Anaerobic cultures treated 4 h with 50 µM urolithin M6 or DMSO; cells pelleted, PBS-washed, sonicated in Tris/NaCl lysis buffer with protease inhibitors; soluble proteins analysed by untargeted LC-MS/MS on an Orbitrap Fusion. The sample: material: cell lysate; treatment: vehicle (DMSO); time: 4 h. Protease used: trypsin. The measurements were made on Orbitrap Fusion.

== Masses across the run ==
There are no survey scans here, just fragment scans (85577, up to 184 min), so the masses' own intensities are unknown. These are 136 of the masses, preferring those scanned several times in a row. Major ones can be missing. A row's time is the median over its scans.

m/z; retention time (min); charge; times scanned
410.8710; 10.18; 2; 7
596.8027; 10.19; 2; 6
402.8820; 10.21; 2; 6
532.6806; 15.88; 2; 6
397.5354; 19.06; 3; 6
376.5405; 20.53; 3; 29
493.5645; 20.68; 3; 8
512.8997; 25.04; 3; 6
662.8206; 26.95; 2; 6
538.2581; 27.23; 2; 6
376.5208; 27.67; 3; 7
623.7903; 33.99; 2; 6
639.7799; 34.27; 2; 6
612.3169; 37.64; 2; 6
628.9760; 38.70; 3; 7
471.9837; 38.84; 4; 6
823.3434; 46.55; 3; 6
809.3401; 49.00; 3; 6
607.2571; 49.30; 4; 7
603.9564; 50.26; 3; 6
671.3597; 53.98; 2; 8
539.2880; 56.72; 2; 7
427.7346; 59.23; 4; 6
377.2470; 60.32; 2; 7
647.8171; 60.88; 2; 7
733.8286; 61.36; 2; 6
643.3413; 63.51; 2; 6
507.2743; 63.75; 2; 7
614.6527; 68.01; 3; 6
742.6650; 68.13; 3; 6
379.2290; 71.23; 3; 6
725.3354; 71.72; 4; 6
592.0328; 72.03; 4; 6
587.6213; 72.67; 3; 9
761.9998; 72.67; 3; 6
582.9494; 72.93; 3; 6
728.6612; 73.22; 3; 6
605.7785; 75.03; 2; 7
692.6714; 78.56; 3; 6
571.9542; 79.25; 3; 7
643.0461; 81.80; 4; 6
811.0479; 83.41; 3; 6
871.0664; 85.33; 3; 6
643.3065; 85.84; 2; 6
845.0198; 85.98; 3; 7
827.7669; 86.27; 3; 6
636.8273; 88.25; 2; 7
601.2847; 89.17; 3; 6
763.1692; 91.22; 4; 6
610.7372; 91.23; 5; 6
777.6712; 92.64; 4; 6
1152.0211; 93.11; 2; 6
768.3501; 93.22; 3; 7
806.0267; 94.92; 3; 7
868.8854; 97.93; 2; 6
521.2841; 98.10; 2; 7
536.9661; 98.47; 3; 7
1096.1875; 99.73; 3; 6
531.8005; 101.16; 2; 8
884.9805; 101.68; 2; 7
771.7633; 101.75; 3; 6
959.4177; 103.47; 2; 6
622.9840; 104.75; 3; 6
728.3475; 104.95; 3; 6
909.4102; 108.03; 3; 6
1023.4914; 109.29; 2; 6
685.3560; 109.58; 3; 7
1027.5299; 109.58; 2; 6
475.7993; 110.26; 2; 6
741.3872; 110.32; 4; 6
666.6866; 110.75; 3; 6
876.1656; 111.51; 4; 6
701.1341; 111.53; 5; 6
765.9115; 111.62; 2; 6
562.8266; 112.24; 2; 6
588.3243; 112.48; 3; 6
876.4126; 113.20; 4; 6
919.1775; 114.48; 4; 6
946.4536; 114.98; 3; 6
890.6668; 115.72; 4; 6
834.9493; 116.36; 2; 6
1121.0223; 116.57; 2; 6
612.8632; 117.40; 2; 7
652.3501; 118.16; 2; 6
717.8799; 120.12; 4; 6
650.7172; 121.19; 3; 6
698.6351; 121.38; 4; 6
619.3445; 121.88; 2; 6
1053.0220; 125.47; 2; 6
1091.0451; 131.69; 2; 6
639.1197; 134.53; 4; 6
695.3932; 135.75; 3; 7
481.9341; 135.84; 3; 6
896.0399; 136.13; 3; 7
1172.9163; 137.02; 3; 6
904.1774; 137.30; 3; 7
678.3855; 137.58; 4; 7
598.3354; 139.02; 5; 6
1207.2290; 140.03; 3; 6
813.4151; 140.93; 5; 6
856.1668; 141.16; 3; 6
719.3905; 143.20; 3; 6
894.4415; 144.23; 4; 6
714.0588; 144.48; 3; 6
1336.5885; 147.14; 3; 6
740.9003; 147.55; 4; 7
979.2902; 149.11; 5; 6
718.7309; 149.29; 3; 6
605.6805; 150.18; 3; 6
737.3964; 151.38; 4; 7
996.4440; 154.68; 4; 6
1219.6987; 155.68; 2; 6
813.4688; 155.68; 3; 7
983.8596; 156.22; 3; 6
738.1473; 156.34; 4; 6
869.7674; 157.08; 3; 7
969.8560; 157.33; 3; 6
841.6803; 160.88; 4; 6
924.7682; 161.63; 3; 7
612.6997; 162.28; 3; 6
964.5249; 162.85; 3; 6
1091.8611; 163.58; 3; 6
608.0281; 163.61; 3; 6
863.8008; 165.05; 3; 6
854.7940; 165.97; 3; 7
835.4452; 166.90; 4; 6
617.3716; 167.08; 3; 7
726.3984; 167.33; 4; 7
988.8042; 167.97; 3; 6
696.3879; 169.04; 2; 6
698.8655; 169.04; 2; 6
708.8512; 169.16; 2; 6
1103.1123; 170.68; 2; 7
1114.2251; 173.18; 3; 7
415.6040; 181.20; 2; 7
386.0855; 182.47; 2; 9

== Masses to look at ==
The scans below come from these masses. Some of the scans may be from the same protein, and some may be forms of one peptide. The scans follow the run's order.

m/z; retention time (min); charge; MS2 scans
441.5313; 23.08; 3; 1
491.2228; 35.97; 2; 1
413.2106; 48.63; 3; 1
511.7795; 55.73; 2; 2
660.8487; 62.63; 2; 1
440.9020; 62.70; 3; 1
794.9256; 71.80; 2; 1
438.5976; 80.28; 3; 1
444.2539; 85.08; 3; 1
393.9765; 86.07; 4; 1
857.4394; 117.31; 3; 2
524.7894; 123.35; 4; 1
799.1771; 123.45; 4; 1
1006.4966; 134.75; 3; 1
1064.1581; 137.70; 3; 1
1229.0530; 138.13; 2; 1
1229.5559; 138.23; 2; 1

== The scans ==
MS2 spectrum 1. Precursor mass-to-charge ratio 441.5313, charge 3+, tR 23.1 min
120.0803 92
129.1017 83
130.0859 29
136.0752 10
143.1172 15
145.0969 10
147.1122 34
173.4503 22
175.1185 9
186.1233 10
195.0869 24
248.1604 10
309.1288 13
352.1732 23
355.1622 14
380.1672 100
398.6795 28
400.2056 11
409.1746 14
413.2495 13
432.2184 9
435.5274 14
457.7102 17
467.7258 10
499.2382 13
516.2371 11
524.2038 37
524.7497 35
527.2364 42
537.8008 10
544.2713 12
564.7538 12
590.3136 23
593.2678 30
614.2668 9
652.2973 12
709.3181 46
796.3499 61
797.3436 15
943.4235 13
Assignment: HGGGAFSGKDC[+58.0055]TK
Confidence in the match: 90%
Protein: S-adenosylmethionine synthase (metK, A0AA41FG50, Enterocloster citroniae)
Matched peaks: 120.0803 (F immonium) | 129.1017 (y1-H2O) | 130.0859 (y1-NH3) | 147.1122 (y1) | 186.1233 (int GK) | 195.0869 (b2) | 248.1604 (y2) | 309.1288 (b4) | 352.1732 (a5) | 355.1622 (y6^2) | 380.1672 (b5) | 398.6795 (y7^2) | 409.1746 (y3) | 435.5274 (precursor-H2O^3) | 457.7102 (b10^2) | 499.2382 (a6) | 524.2038 (y4) | 527.2364 (b6) | 564.7538 (y11^2) | 593.2678 (y12^2) | 614.2668 (b7) | 652.2973 (y5) | 709.3181 (y6) | 796.3499 (y7) | 943.4235 (y8)

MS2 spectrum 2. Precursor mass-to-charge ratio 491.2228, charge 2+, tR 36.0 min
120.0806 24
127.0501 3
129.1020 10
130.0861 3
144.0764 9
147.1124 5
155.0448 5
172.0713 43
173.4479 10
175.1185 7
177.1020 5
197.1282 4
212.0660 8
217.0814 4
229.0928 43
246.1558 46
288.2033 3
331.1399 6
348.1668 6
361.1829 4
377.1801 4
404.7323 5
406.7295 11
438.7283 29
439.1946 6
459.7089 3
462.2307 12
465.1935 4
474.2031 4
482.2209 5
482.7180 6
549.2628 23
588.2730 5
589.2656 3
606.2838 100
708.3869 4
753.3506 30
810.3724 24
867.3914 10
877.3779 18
Assignment: NGGFGSTDAR
Confidence in the match: 99%
Protein: dUTP diphosphatase (ABID13_003538, A0ABV2G0S3, Enterocloster citroniae)
Matched peaks: 120.0806 (F immonium) | 144.0764 (a2) | 155.0448 (b2-NH3) | 172.0713 (b2) | 175.1185 (y1) | 212.0660 (b3-NH3) | 217.0814 (int TD) | 229.0928 (b3) | 246.1558 (y2) | 361.1829 (y3) | 377.1801 (y7^2) | 462.2307 (y4) | 482.2209 (precursor-H2O^2) | 482.7180 (precursor-H2O^2+i) | 549.2628 (y5) | 588.2730 (y6-H2O) | 606.2838 (y6) | 753.3506 (y7) | 810.3724 (y8) | 867.3914 (y9)

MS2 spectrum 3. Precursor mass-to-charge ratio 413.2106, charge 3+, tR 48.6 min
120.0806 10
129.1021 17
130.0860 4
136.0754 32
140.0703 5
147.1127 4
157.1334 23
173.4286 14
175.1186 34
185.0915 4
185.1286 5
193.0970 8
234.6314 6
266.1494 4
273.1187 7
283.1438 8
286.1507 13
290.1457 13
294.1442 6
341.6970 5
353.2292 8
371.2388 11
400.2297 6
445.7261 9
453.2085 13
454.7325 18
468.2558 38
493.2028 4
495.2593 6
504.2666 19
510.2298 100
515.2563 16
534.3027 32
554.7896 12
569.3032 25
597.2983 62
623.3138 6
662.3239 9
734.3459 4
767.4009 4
Assignment: ETVREIGYDR
Confidence in the match: 99%
Protein: S-adenosylmethionine synthase (metK, A0AA41FG50, Enterocloster citroniae)
Matched peaks: 136.0754 (Y immonium) | 175.1186 (y1) | 234.6314 (b4-H2O^2) | 273.1187 (y2-NH3) | 286.1507 (int RE) | 290.1457 (y2) | 445.7261 (y7-H2O^2) | 453.2085 (y3) | 454.7325 (y7^2) | 468.2558 (b4-H2O) | 493.2028 (y4-NH3) | 495.2593 (y8-H2O^2) | 504.2666 (y8^2) | 510.2298 (y4) | 554.7896 (y9^2) | 597.2983 (b5-H2O) | 623.3138 (y5) | 734.3459 (y6-H2O) | 767.4009 (b7-H2O)

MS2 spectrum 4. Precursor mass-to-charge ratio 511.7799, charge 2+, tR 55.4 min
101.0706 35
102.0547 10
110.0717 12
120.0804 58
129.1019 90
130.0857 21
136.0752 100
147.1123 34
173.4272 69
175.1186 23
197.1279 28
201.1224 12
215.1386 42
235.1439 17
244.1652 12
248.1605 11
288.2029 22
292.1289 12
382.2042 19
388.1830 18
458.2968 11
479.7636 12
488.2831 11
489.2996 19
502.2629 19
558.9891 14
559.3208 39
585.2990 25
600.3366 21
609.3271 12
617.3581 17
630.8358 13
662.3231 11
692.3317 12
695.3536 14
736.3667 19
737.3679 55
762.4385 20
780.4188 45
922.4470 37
Assignment: EIYQQTLK
Confidence in the match: 95%
Protein: Ribosomal RNA small subunit methyltransferase I (rsmI, C0CW00, [Clostridium] asparagiforme)
Matched peaks: 101.0706 (Q immonium) | 102.0547 (a1) | 129.1019 (y1-H2O) | 130.0857 (y1-NH3) | 136.0752 (Y immonium) | 147.1123 (y1) | 215.1386 (a2) | 382.2042 (y6-NH3^2) | 388.1830 (b3-H2O) | 489.2996 (y4) | 600.3366 (y5-NH3) | 617.3581 (y5) | 780.4188 (y6)

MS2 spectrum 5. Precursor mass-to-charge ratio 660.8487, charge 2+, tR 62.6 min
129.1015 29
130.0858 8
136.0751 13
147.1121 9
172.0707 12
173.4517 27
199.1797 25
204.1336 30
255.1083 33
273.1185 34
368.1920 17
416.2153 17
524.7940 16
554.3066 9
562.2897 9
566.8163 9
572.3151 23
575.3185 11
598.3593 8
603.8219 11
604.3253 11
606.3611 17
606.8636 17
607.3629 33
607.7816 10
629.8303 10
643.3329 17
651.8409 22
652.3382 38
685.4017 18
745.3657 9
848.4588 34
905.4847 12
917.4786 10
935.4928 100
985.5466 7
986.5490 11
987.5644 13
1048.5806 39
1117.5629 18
Assignment: NGTLSYLRPDGK
Confidence in the match: 99%
Protein: S-adenosylmethionine synthase (metK, A0AA41FG50, Enterocloster citroniae)
Matched peaks: 129.1015 (y1-H2O) | 130.0858 (y1-NH3) | 136.0751 (Y immonium) | 147.1121 (y1) | 172.0707 (b2) | 204.1336 (y2) | 255.1083 (b3-H2O) | 273.1185 (b3) | 368.1920 (b4-H2O) | 416.2153 (y4) | 524.7940 (y9^2) | 554.3066 (y5-H2O) | 572.3151 (y5) | 575.3185 (y10^2) | 603.8219 (y11^2) | 604.3253 (y11^2+i) | 651.8409 (precursor-H2O^2) | 652.3382 (precursor-NH3^2) | 685.4017 (y6) | 848.4588 (y7) | 905.4847 (b8) | 917.4786 (y8-H2O) | 935.4928 (y8) | 1048.5806 (y9) | 1117.5629 (b10)

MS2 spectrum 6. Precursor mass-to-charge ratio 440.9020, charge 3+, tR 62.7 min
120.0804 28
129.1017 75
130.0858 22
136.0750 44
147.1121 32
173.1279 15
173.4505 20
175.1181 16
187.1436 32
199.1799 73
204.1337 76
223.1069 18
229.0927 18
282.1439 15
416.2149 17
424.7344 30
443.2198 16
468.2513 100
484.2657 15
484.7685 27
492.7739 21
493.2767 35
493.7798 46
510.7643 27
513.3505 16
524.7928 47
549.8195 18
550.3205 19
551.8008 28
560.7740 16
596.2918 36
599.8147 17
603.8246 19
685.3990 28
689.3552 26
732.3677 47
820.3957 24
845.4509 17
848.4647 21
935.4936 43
Same neutral mass as scan 5, in a different charge state and at about the same time. Recurring here: that scan's y1, y2, y4, y6, y7, y8, y9^2 and y11^2.
Assignment: NGTLSYLRPDGK
Confidence in the match: 99%
Protein: S-adenosylmethionine synthase (metK, A0AA41FG50, Enterocloster citroniae)
Matched peaks: 129.1017 (y1-H2O) | 130.0858 (y1-NH3) | 136.0750 (Y immonium) | 147.1121 (y1) | 204.1337 (y2) | 416.2149 (y4) | 424.7344 (y7^2) | 468.2513 (y8^2) | 524.7928 (y9^2) | 603.8246 (y11^2) | 685.3990 (y6) | 848.4647 (y7) | 935.4936 (y8)

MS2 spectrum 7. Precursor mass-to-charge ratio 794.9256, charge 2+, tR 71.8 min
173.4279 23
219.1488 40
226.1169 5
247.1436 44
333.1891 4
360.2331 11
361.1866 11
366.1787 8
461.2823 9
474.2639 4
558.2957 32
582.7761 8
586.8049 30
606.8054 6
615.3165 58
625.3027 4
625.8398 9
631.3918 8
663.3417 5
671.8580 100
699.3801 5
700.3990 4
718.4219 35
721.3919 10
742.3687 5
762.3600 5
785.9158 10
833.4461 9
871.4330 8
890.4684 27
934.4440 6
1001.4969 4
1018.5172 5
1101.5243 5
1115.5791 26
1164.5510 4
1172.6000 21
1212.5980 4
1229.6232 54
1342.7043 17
Assignment: FVIGGPQGDSGLTGRK
Confidence in the match: 99%
Protein: S-adenosylmethionine synthase (metK, A0AA41FG50, Enterocloster citroniae)
Matched peaks: 219.1488 (a2) | 226.1169 (int PQ) | 247.1436 (b2) | 360.2331 (b3) | 461.2823 (y4) | 558.2957 (y11^2) | 586.8049 (y12^2) | 606.8054 (y13-NH3^2) | 615.3165 (y13^2) | 631.3918 (y6) | 663.3417 (y14-NH3^2) | 671.8580 (y14^2) | 699.3801 (b7) | 718.4219 (y7) | 721.3919 (y15^2) | 785.9158 (precursor-H2O^2) | 833.4461 (y8) | 871.4330 (b9) | 890.4684 (y9) | 1001.4969 (y10-NH3) | 1018.5172 (y10) | 1115.5791 (y11) | 1172.6000 (y12) | 1212.5980 (b13-NH3) | 1229.6232 (b13) | 1342.7043 (y14)

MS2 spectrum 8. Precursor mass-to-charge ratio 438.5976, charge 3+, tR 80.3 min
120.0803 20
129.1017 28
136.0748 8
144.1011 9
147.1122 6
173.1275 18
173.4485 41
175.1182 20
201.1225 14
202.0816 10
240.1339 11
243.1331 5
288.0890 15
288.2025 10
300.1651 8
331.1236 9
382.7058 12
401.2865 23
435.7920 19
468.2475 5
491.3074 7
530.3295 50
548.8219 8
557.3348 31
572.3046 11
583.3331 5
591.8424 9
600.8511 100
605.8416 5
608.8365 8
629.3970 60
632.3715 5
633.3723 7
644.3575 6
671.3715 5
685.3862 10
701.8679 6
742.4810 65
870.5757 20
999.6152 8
Assignment: LSNEKLVEIIR
Confidence in the match: 99%
Protein: a variant or close relative of S-adenosylmethionine synthase (metK, A0AA41FG50, Enterocloster citroniae)
Matched peaks: 173.1275 (a2) | 175.1182 (y1) | 201.1225 (b2) | 202.0816 (int SN) | 243.1331 (int EI) | 288.2025 (y2) | 331.1236 (int SNE) | 401.2865 (y3) | 435.7920 (y7^2) | 491.3074 (y8-H2O^2) | 530.3295 (y4) | 548.8219 (y9-NH3^2) | 557.3348 (y9^2) | 572.3046 (b5) | 591.8424 (y10-H2O^2) | 600.8511 (y10^2) | 629.3970 (y5) | 685.3862 (b6) | 742.4810 (y6) | 870.5757 (y7) | 999.6152 (y8)

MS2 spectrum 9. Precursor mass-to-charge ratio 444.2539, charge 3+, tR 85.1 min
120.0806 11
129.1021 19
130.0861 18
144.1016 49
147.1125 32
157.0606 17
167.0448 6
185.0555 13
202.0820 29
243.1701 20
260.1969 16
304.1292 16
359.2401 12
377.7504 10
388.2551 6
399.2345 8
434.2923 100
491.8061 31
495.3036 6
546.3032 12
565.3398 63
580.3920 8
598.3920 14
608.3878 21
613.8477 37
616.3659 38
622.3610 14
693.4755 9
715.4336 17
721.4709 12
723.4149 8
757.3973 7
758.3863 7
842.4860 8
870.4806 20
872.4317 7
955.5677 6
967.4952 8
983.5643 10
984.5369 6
Assignment: SNFDLRPAGIIK
Confidence in the match: 99%
Protein: S-adenosylmethionine synthase (metK, A0AA41FG50, Enterocloster citroniae)
Matched peaks: 120.0806 (F immonium) | 129.1021 (y1-H2O) | 130.0861 (y1-NH3) | 147.1125 (y1) | 185.0555 (b2-NH3) | 202.0820 (b2) | 243.1701 (y2-NH3) | 260.1969 (y2) | 377.7504 (y7^2) | 434.2923 (y8^2) | 491.8061 (y9^2) | 565.3398 (y10^2) | 598.3920 (y6) | 613.8477 (y11-NH3^2) | 622.3610 (y11^2)

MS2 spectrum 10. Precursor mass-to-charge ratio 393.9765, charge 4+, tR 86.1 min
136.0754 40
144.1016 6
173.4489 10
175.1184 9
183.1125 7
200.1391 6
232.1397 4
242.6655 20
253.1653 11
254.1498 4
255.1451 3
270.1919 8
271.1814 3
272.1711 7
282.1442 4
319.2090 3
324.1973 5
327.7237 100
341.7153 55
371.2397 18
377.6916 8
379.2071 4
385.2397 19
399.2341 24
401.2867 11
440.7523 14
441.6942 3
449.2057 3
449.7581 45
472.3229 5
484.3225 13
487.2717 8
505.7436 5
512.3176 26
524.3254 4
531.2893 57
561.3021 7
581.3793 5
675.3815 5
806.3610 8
Assignment: IREIYEDIRLPR
Confidence in the match: 99%
Protein: dUTP diphosphatase (ABID13_003538, A0ABV2G0S3, Enterocloster citroniae)
Matched peaks: 136.0754 (Y immonium) | 175.1184 (y1) | 253.1653 (b2-NH3) | 255.1451 (y2-NH3) | 270.1919 (b2) | 271.1814 (y4^2) | 272.1711 (y2) | 319.2090 (y5-NH3^2) | 327.7237 (y5^2) | 371.2397 (a3) | 385.2397 (y6^2) | 399.2341 (b3) | 440.7523 (y7-H2O^2) | 449.7581 (y7^2) | 484.3225 (a4) | 487.2717 (y11^3) | 512.3176 (b4) | 524.3254 (y4-NH3) | 531.2893 (y8^2) | 675.3815 (b5)

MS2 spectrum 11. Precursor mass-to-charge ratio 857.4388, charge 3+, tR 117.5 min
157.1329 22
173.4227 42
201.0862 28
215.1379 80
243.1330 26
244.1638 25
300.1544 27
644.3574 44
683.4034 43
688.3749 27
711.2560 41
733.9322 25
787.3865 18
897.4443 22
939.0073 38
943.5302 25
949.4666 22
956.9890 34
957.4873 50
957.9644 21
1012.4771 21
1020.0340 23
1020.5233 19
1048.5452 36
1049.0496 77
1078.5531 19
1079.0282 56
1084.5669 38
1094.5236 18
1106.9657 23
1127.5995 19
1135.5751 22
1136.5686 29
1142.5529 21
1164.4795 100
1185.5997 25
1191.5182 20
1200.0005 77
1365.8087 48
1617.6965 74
Assignment: ATSGSAGYDFFTPVAVNLKPGETLK
Confidence in the match: 90%
Protein: dUTP diphosphatase (ABID13_003538, A0ABV2G0S3, Enterocloster citroniae)
Matched peaks: 644.3574 (y6) | 683.4034 (y13^2) | 733.9322 (y14^2) | 1020.0340 (y18^2) | 1048.5452 (y19^2) | 1049.0496 (y19^2+i) | 1127.5995 (y21^2) | 1365.8087 (y13)

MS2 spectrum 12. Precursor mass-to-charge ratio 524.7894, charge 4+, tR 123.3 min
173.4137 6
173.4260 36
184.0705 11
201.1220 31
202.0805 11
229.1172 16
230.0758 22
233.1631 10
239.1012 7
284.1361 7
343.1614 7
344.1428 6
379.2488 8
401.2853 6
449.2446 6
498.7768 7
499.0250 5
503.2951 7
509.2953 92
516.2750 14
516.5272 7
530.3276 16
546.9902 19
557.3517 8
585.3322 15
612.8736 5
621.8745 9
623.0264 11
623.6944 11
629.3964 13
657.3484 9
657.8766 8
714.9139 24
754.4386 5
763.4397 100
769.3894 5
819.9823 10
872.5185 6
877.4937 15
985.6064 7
Assignment: NDLDLPWEKLDKVELLR
Confidence in the match: 99%
Protein: S-adenosylmethionine synthase (metK, A0AA41FG50, Enterocloster citroniae)
Matched peaks: 201.1220 (int DL-CO) | 202.0805 (a2) | 229.1172 (int DL) | 230.0758 (b2) | 343.1614 (b3) | 344.1428 (int DLD) | 379.2488 (y6^2) | 401.2853 (y3) | 509.2953 (y12^3) | 530.3276 (y4) | 546.9902 (y13^3) | 557.3517 (y9^2) | 585.3322 (y14^3) | 612.8736 (y10-H2O^2) | 621.8745 (y10^2) | 623.0264 (y15^3) | 629.3964 (y5) | 714.9139 (y11^2) | 754.4386 (y12-H2O^2) | 763.4397 (y12^2) | 769.3894 (int PWEKLD) | 819.9823 (y13^2) | 872.5185 (y7) | 877.4937 (y14^2) | 985.6064 (y8)

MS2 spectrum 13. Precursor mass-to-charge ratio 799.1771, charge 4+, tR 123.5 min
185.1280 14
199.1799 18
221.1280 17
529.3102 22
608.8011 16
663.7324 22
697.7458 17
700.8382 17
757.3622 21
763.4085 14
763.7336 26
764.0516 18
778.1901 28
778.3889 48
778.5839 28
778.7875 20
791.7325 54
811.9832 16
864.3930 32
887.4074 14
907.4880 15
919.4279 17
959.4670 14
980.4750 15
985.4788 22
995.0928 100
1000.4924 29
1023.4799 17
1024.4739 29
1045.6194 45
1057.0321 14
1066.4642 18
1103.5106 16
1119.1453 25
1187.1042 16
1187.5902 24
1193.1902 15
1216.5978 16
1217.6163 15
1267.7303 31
Against scan 11, this peptide measures about 623.38 Da heavier. Moved by the same mass, divided by the ion's charge: that scan's y6 to 1267.7303 (y12 here), y13^2 to 995.0928 (y19^2 here), y14^2 to 1045.6194 (y20^2 here).
Assignment: ATSGSAGYDFFTPVAVNLKPGETLKIPTGVR
Confidence in the match: 60%
Protein: dUTP diphosphatase (ABID13_003538, A0ABV2G0S3, Enterocloster citroniae), if the peptide is right
Matched peaks: 529.3102 (y5) | 663.7324 (y19^3) | 811.9832 (y15^2) | 995.0928 (y19^2) | 1045.6194 (y20^2) | 1119.1453 (y21^2) | 1267.7303 (y12)

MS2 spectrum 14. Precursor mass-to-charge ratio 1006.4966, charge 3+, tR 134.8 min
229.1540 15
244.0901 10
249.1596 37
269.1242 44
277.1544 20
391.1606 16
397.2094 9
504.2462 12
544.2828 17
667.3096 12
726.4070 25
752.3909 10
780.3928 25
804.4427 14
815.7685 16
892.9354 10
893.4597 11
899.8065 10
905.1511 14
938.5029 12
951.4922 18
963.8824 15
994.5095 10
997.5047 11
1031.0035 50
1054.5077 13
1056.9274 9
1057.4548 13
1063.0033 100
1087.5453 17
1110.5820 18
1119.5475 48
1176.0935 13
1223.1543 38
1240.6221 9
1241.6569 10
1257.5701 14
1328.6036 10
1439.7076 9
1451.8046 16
Assignment: YIFDQILPQDM(+15.99)VDENTKFFINPTGR
Confidence in the match: 90%
Protein: S-adenosylmethionine synthase (metK, A0AA41FG50, Enterocloster citroniae)
Matched peaks: 249.1596 (a2) | 277.1544 (b2) | 391.1606 (int FDQ) | 504.2462 (int IFDQ) | 544.2828 (y5) | 667.3096 (b5) | 780.3928 (b6) | 804.4427 (y7) | 892.9354 (y15^2) | 1031.0035 (y18-CH4SO^2) | 1063.0033 (y18^2) | 1087.5453 (y19-CH4SO^2) | 1119.5475 (y19^2) | 1176.0935 (y20^2)

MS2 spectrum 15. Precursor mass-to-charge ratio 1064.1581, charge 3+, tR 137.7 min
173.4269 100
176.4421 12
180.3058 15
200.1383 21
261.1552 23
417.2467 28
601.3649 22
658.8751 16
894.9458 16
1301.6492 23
Assignment: AKYGFDC[+58.0055]DTC[+58.0055]GVITAIDEQSQDIALGVNK
Confidence in the match: 60%
Protein: S-adenosylmethionine synthase (metK, A0AA41FG50, Enterocloster citroniae), if the peptide is right
Matched peaks: 200.1383 (b2) | 261.1552 (y2) | 417.2467 (y4) | 601.3649 (y6) | 1301.6492 (y12)

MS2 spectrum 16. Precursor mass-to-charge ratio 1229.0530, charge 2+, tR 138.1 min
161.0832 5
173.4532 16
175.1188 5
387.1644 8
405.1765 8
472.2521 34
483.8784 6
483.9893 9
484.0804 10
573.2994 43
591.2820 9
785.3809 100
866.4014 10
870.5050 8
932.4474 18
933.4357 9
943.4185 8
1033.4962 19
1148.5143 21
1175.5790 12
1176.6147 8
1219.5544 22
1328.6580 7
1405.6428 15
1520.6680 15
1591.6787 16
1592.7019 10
Assignment: VSFEQFQADWADTFPDTPAER
Confidence in the match: 99%
Protein: dUTP diphosphatase (ABID13_003538, A0ABV2G0S3, Enterocloster citroniae)
Matched peaks: 175.1188 (y1) | 387.1644 (int FEQ-H2O) | 405.1765 (int FEQ) | 472.2521 (y4) | 573.2994 (y5) | 591.2820 (b5) | 785.3809 (y7) | 866.4014 (b7) | 932.4474 (y8) | 1033.4962 (y9) | 1148.5143 (y10) | 1219.5544 (y11) | 1405.6428 (y12) | 1520.6680 (y13)

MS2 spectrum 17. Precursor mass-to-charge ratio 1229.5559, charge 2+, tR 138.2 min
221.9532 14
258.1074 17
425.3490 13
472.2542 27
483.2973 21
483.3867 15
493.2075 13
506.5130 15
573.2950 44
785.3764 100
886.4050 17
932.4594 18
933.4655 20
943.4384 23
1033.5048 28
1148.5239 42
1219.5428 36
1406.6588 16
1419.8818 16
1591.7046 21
Assignment: VSFEQFQADWADTFPDTPAER picked at isotope +1
Confidence in the match: 90%
Protein: dUTP diphosphatase (ABID13_003538, A0ABV2G0S3, Enterocloster citroniae)
Matched peaks: 258.1074 (int EQ) | 472.2542 (y4) | 573.2950 (y5) | 785.3764 (y7) | 932.4594 (y8) | 933.4655 (y8+i) | 1033.5048 (y9) | 1148.5239 (y10) | 1219.5428 (y11) | 1591.7046 (y14)

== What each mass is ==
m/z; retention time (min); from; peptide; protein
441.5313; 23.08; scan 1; HGGGAFSGKDC[+58.0055]TK; metK
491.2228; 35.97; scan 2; NGGFGSTDAR; dUTP diphosphatase (A0ABV2G0S3)
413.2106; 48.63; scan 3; ETVREIGYDR; metK
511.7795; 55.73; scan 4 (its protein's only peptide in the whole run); EIYQQTLK; rsmI (rests on one peptide)
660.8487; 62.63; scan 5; NGTLSYLRPDGK; metK
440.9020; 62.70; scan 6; NGTLSYLRPDGK; metK
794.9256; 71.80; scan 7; FVIGGPQGDSGLTGRK; metK
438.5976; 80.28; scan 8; LSNEKLVEIIR; a variant or close relative of metK
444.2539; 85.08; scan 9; SNFDLRPAGIIK; metK
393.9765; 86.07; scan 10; IREIYEDIRLPR; dUTP diphosphatase (A0ABV2G0S3)
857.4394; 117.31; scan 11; ATSGSAGYDFFTPVAVNLKPGETLK; dUTP diphosphatase (A0ABV2G0S3)
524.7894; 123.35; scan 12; NDLDLPWEKLDKVELLR; metK
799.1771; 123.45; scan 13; ATSGSAGYDFFTPVAVNLKPGETLKIPTGVR (uncertain); dUTP diphosphatase (A0ABV2G0S3), if the peptide is right
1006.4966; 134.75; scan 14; YIFDQILPQDM(+15.99)VDENTKFFINPTGR; metK
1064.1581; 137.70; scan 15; AKYGFDC[+58.0055]DTC[+58.0055]GVITAIDEQSQDIALGVNK (uncertain); metK, if the peptide is right
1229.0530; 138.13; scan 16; VSFEQFQADWADTFPDTPAER; dUTP diphosphatase (A0ABV2G0S3)
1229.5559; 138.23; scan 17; VSFEQFQADWADTFPDTPAER picked at isotope +1; dUTP diphosphatase (A0ABV2G0S3)

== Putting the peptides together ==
- Scans 1, 3, 5, 6, 7, 8, 9, 12 and 14: 8 peptides of S-adenosylmethionine synthase (metK, A0AA41FG50, Enterocloster citroniae) or of its close relatives. Scan 15 may belong here too.
- Scans 2, 10, 11, 16 and 17: 4 peptides of dUTP diphosphatase (ABID13_003538, A0ABV2G0S3, Enterocloster citroniae). These scans cover residues 18-50, 52-76 and 170-179 of its 179 residues. Scan 13 may belong here too.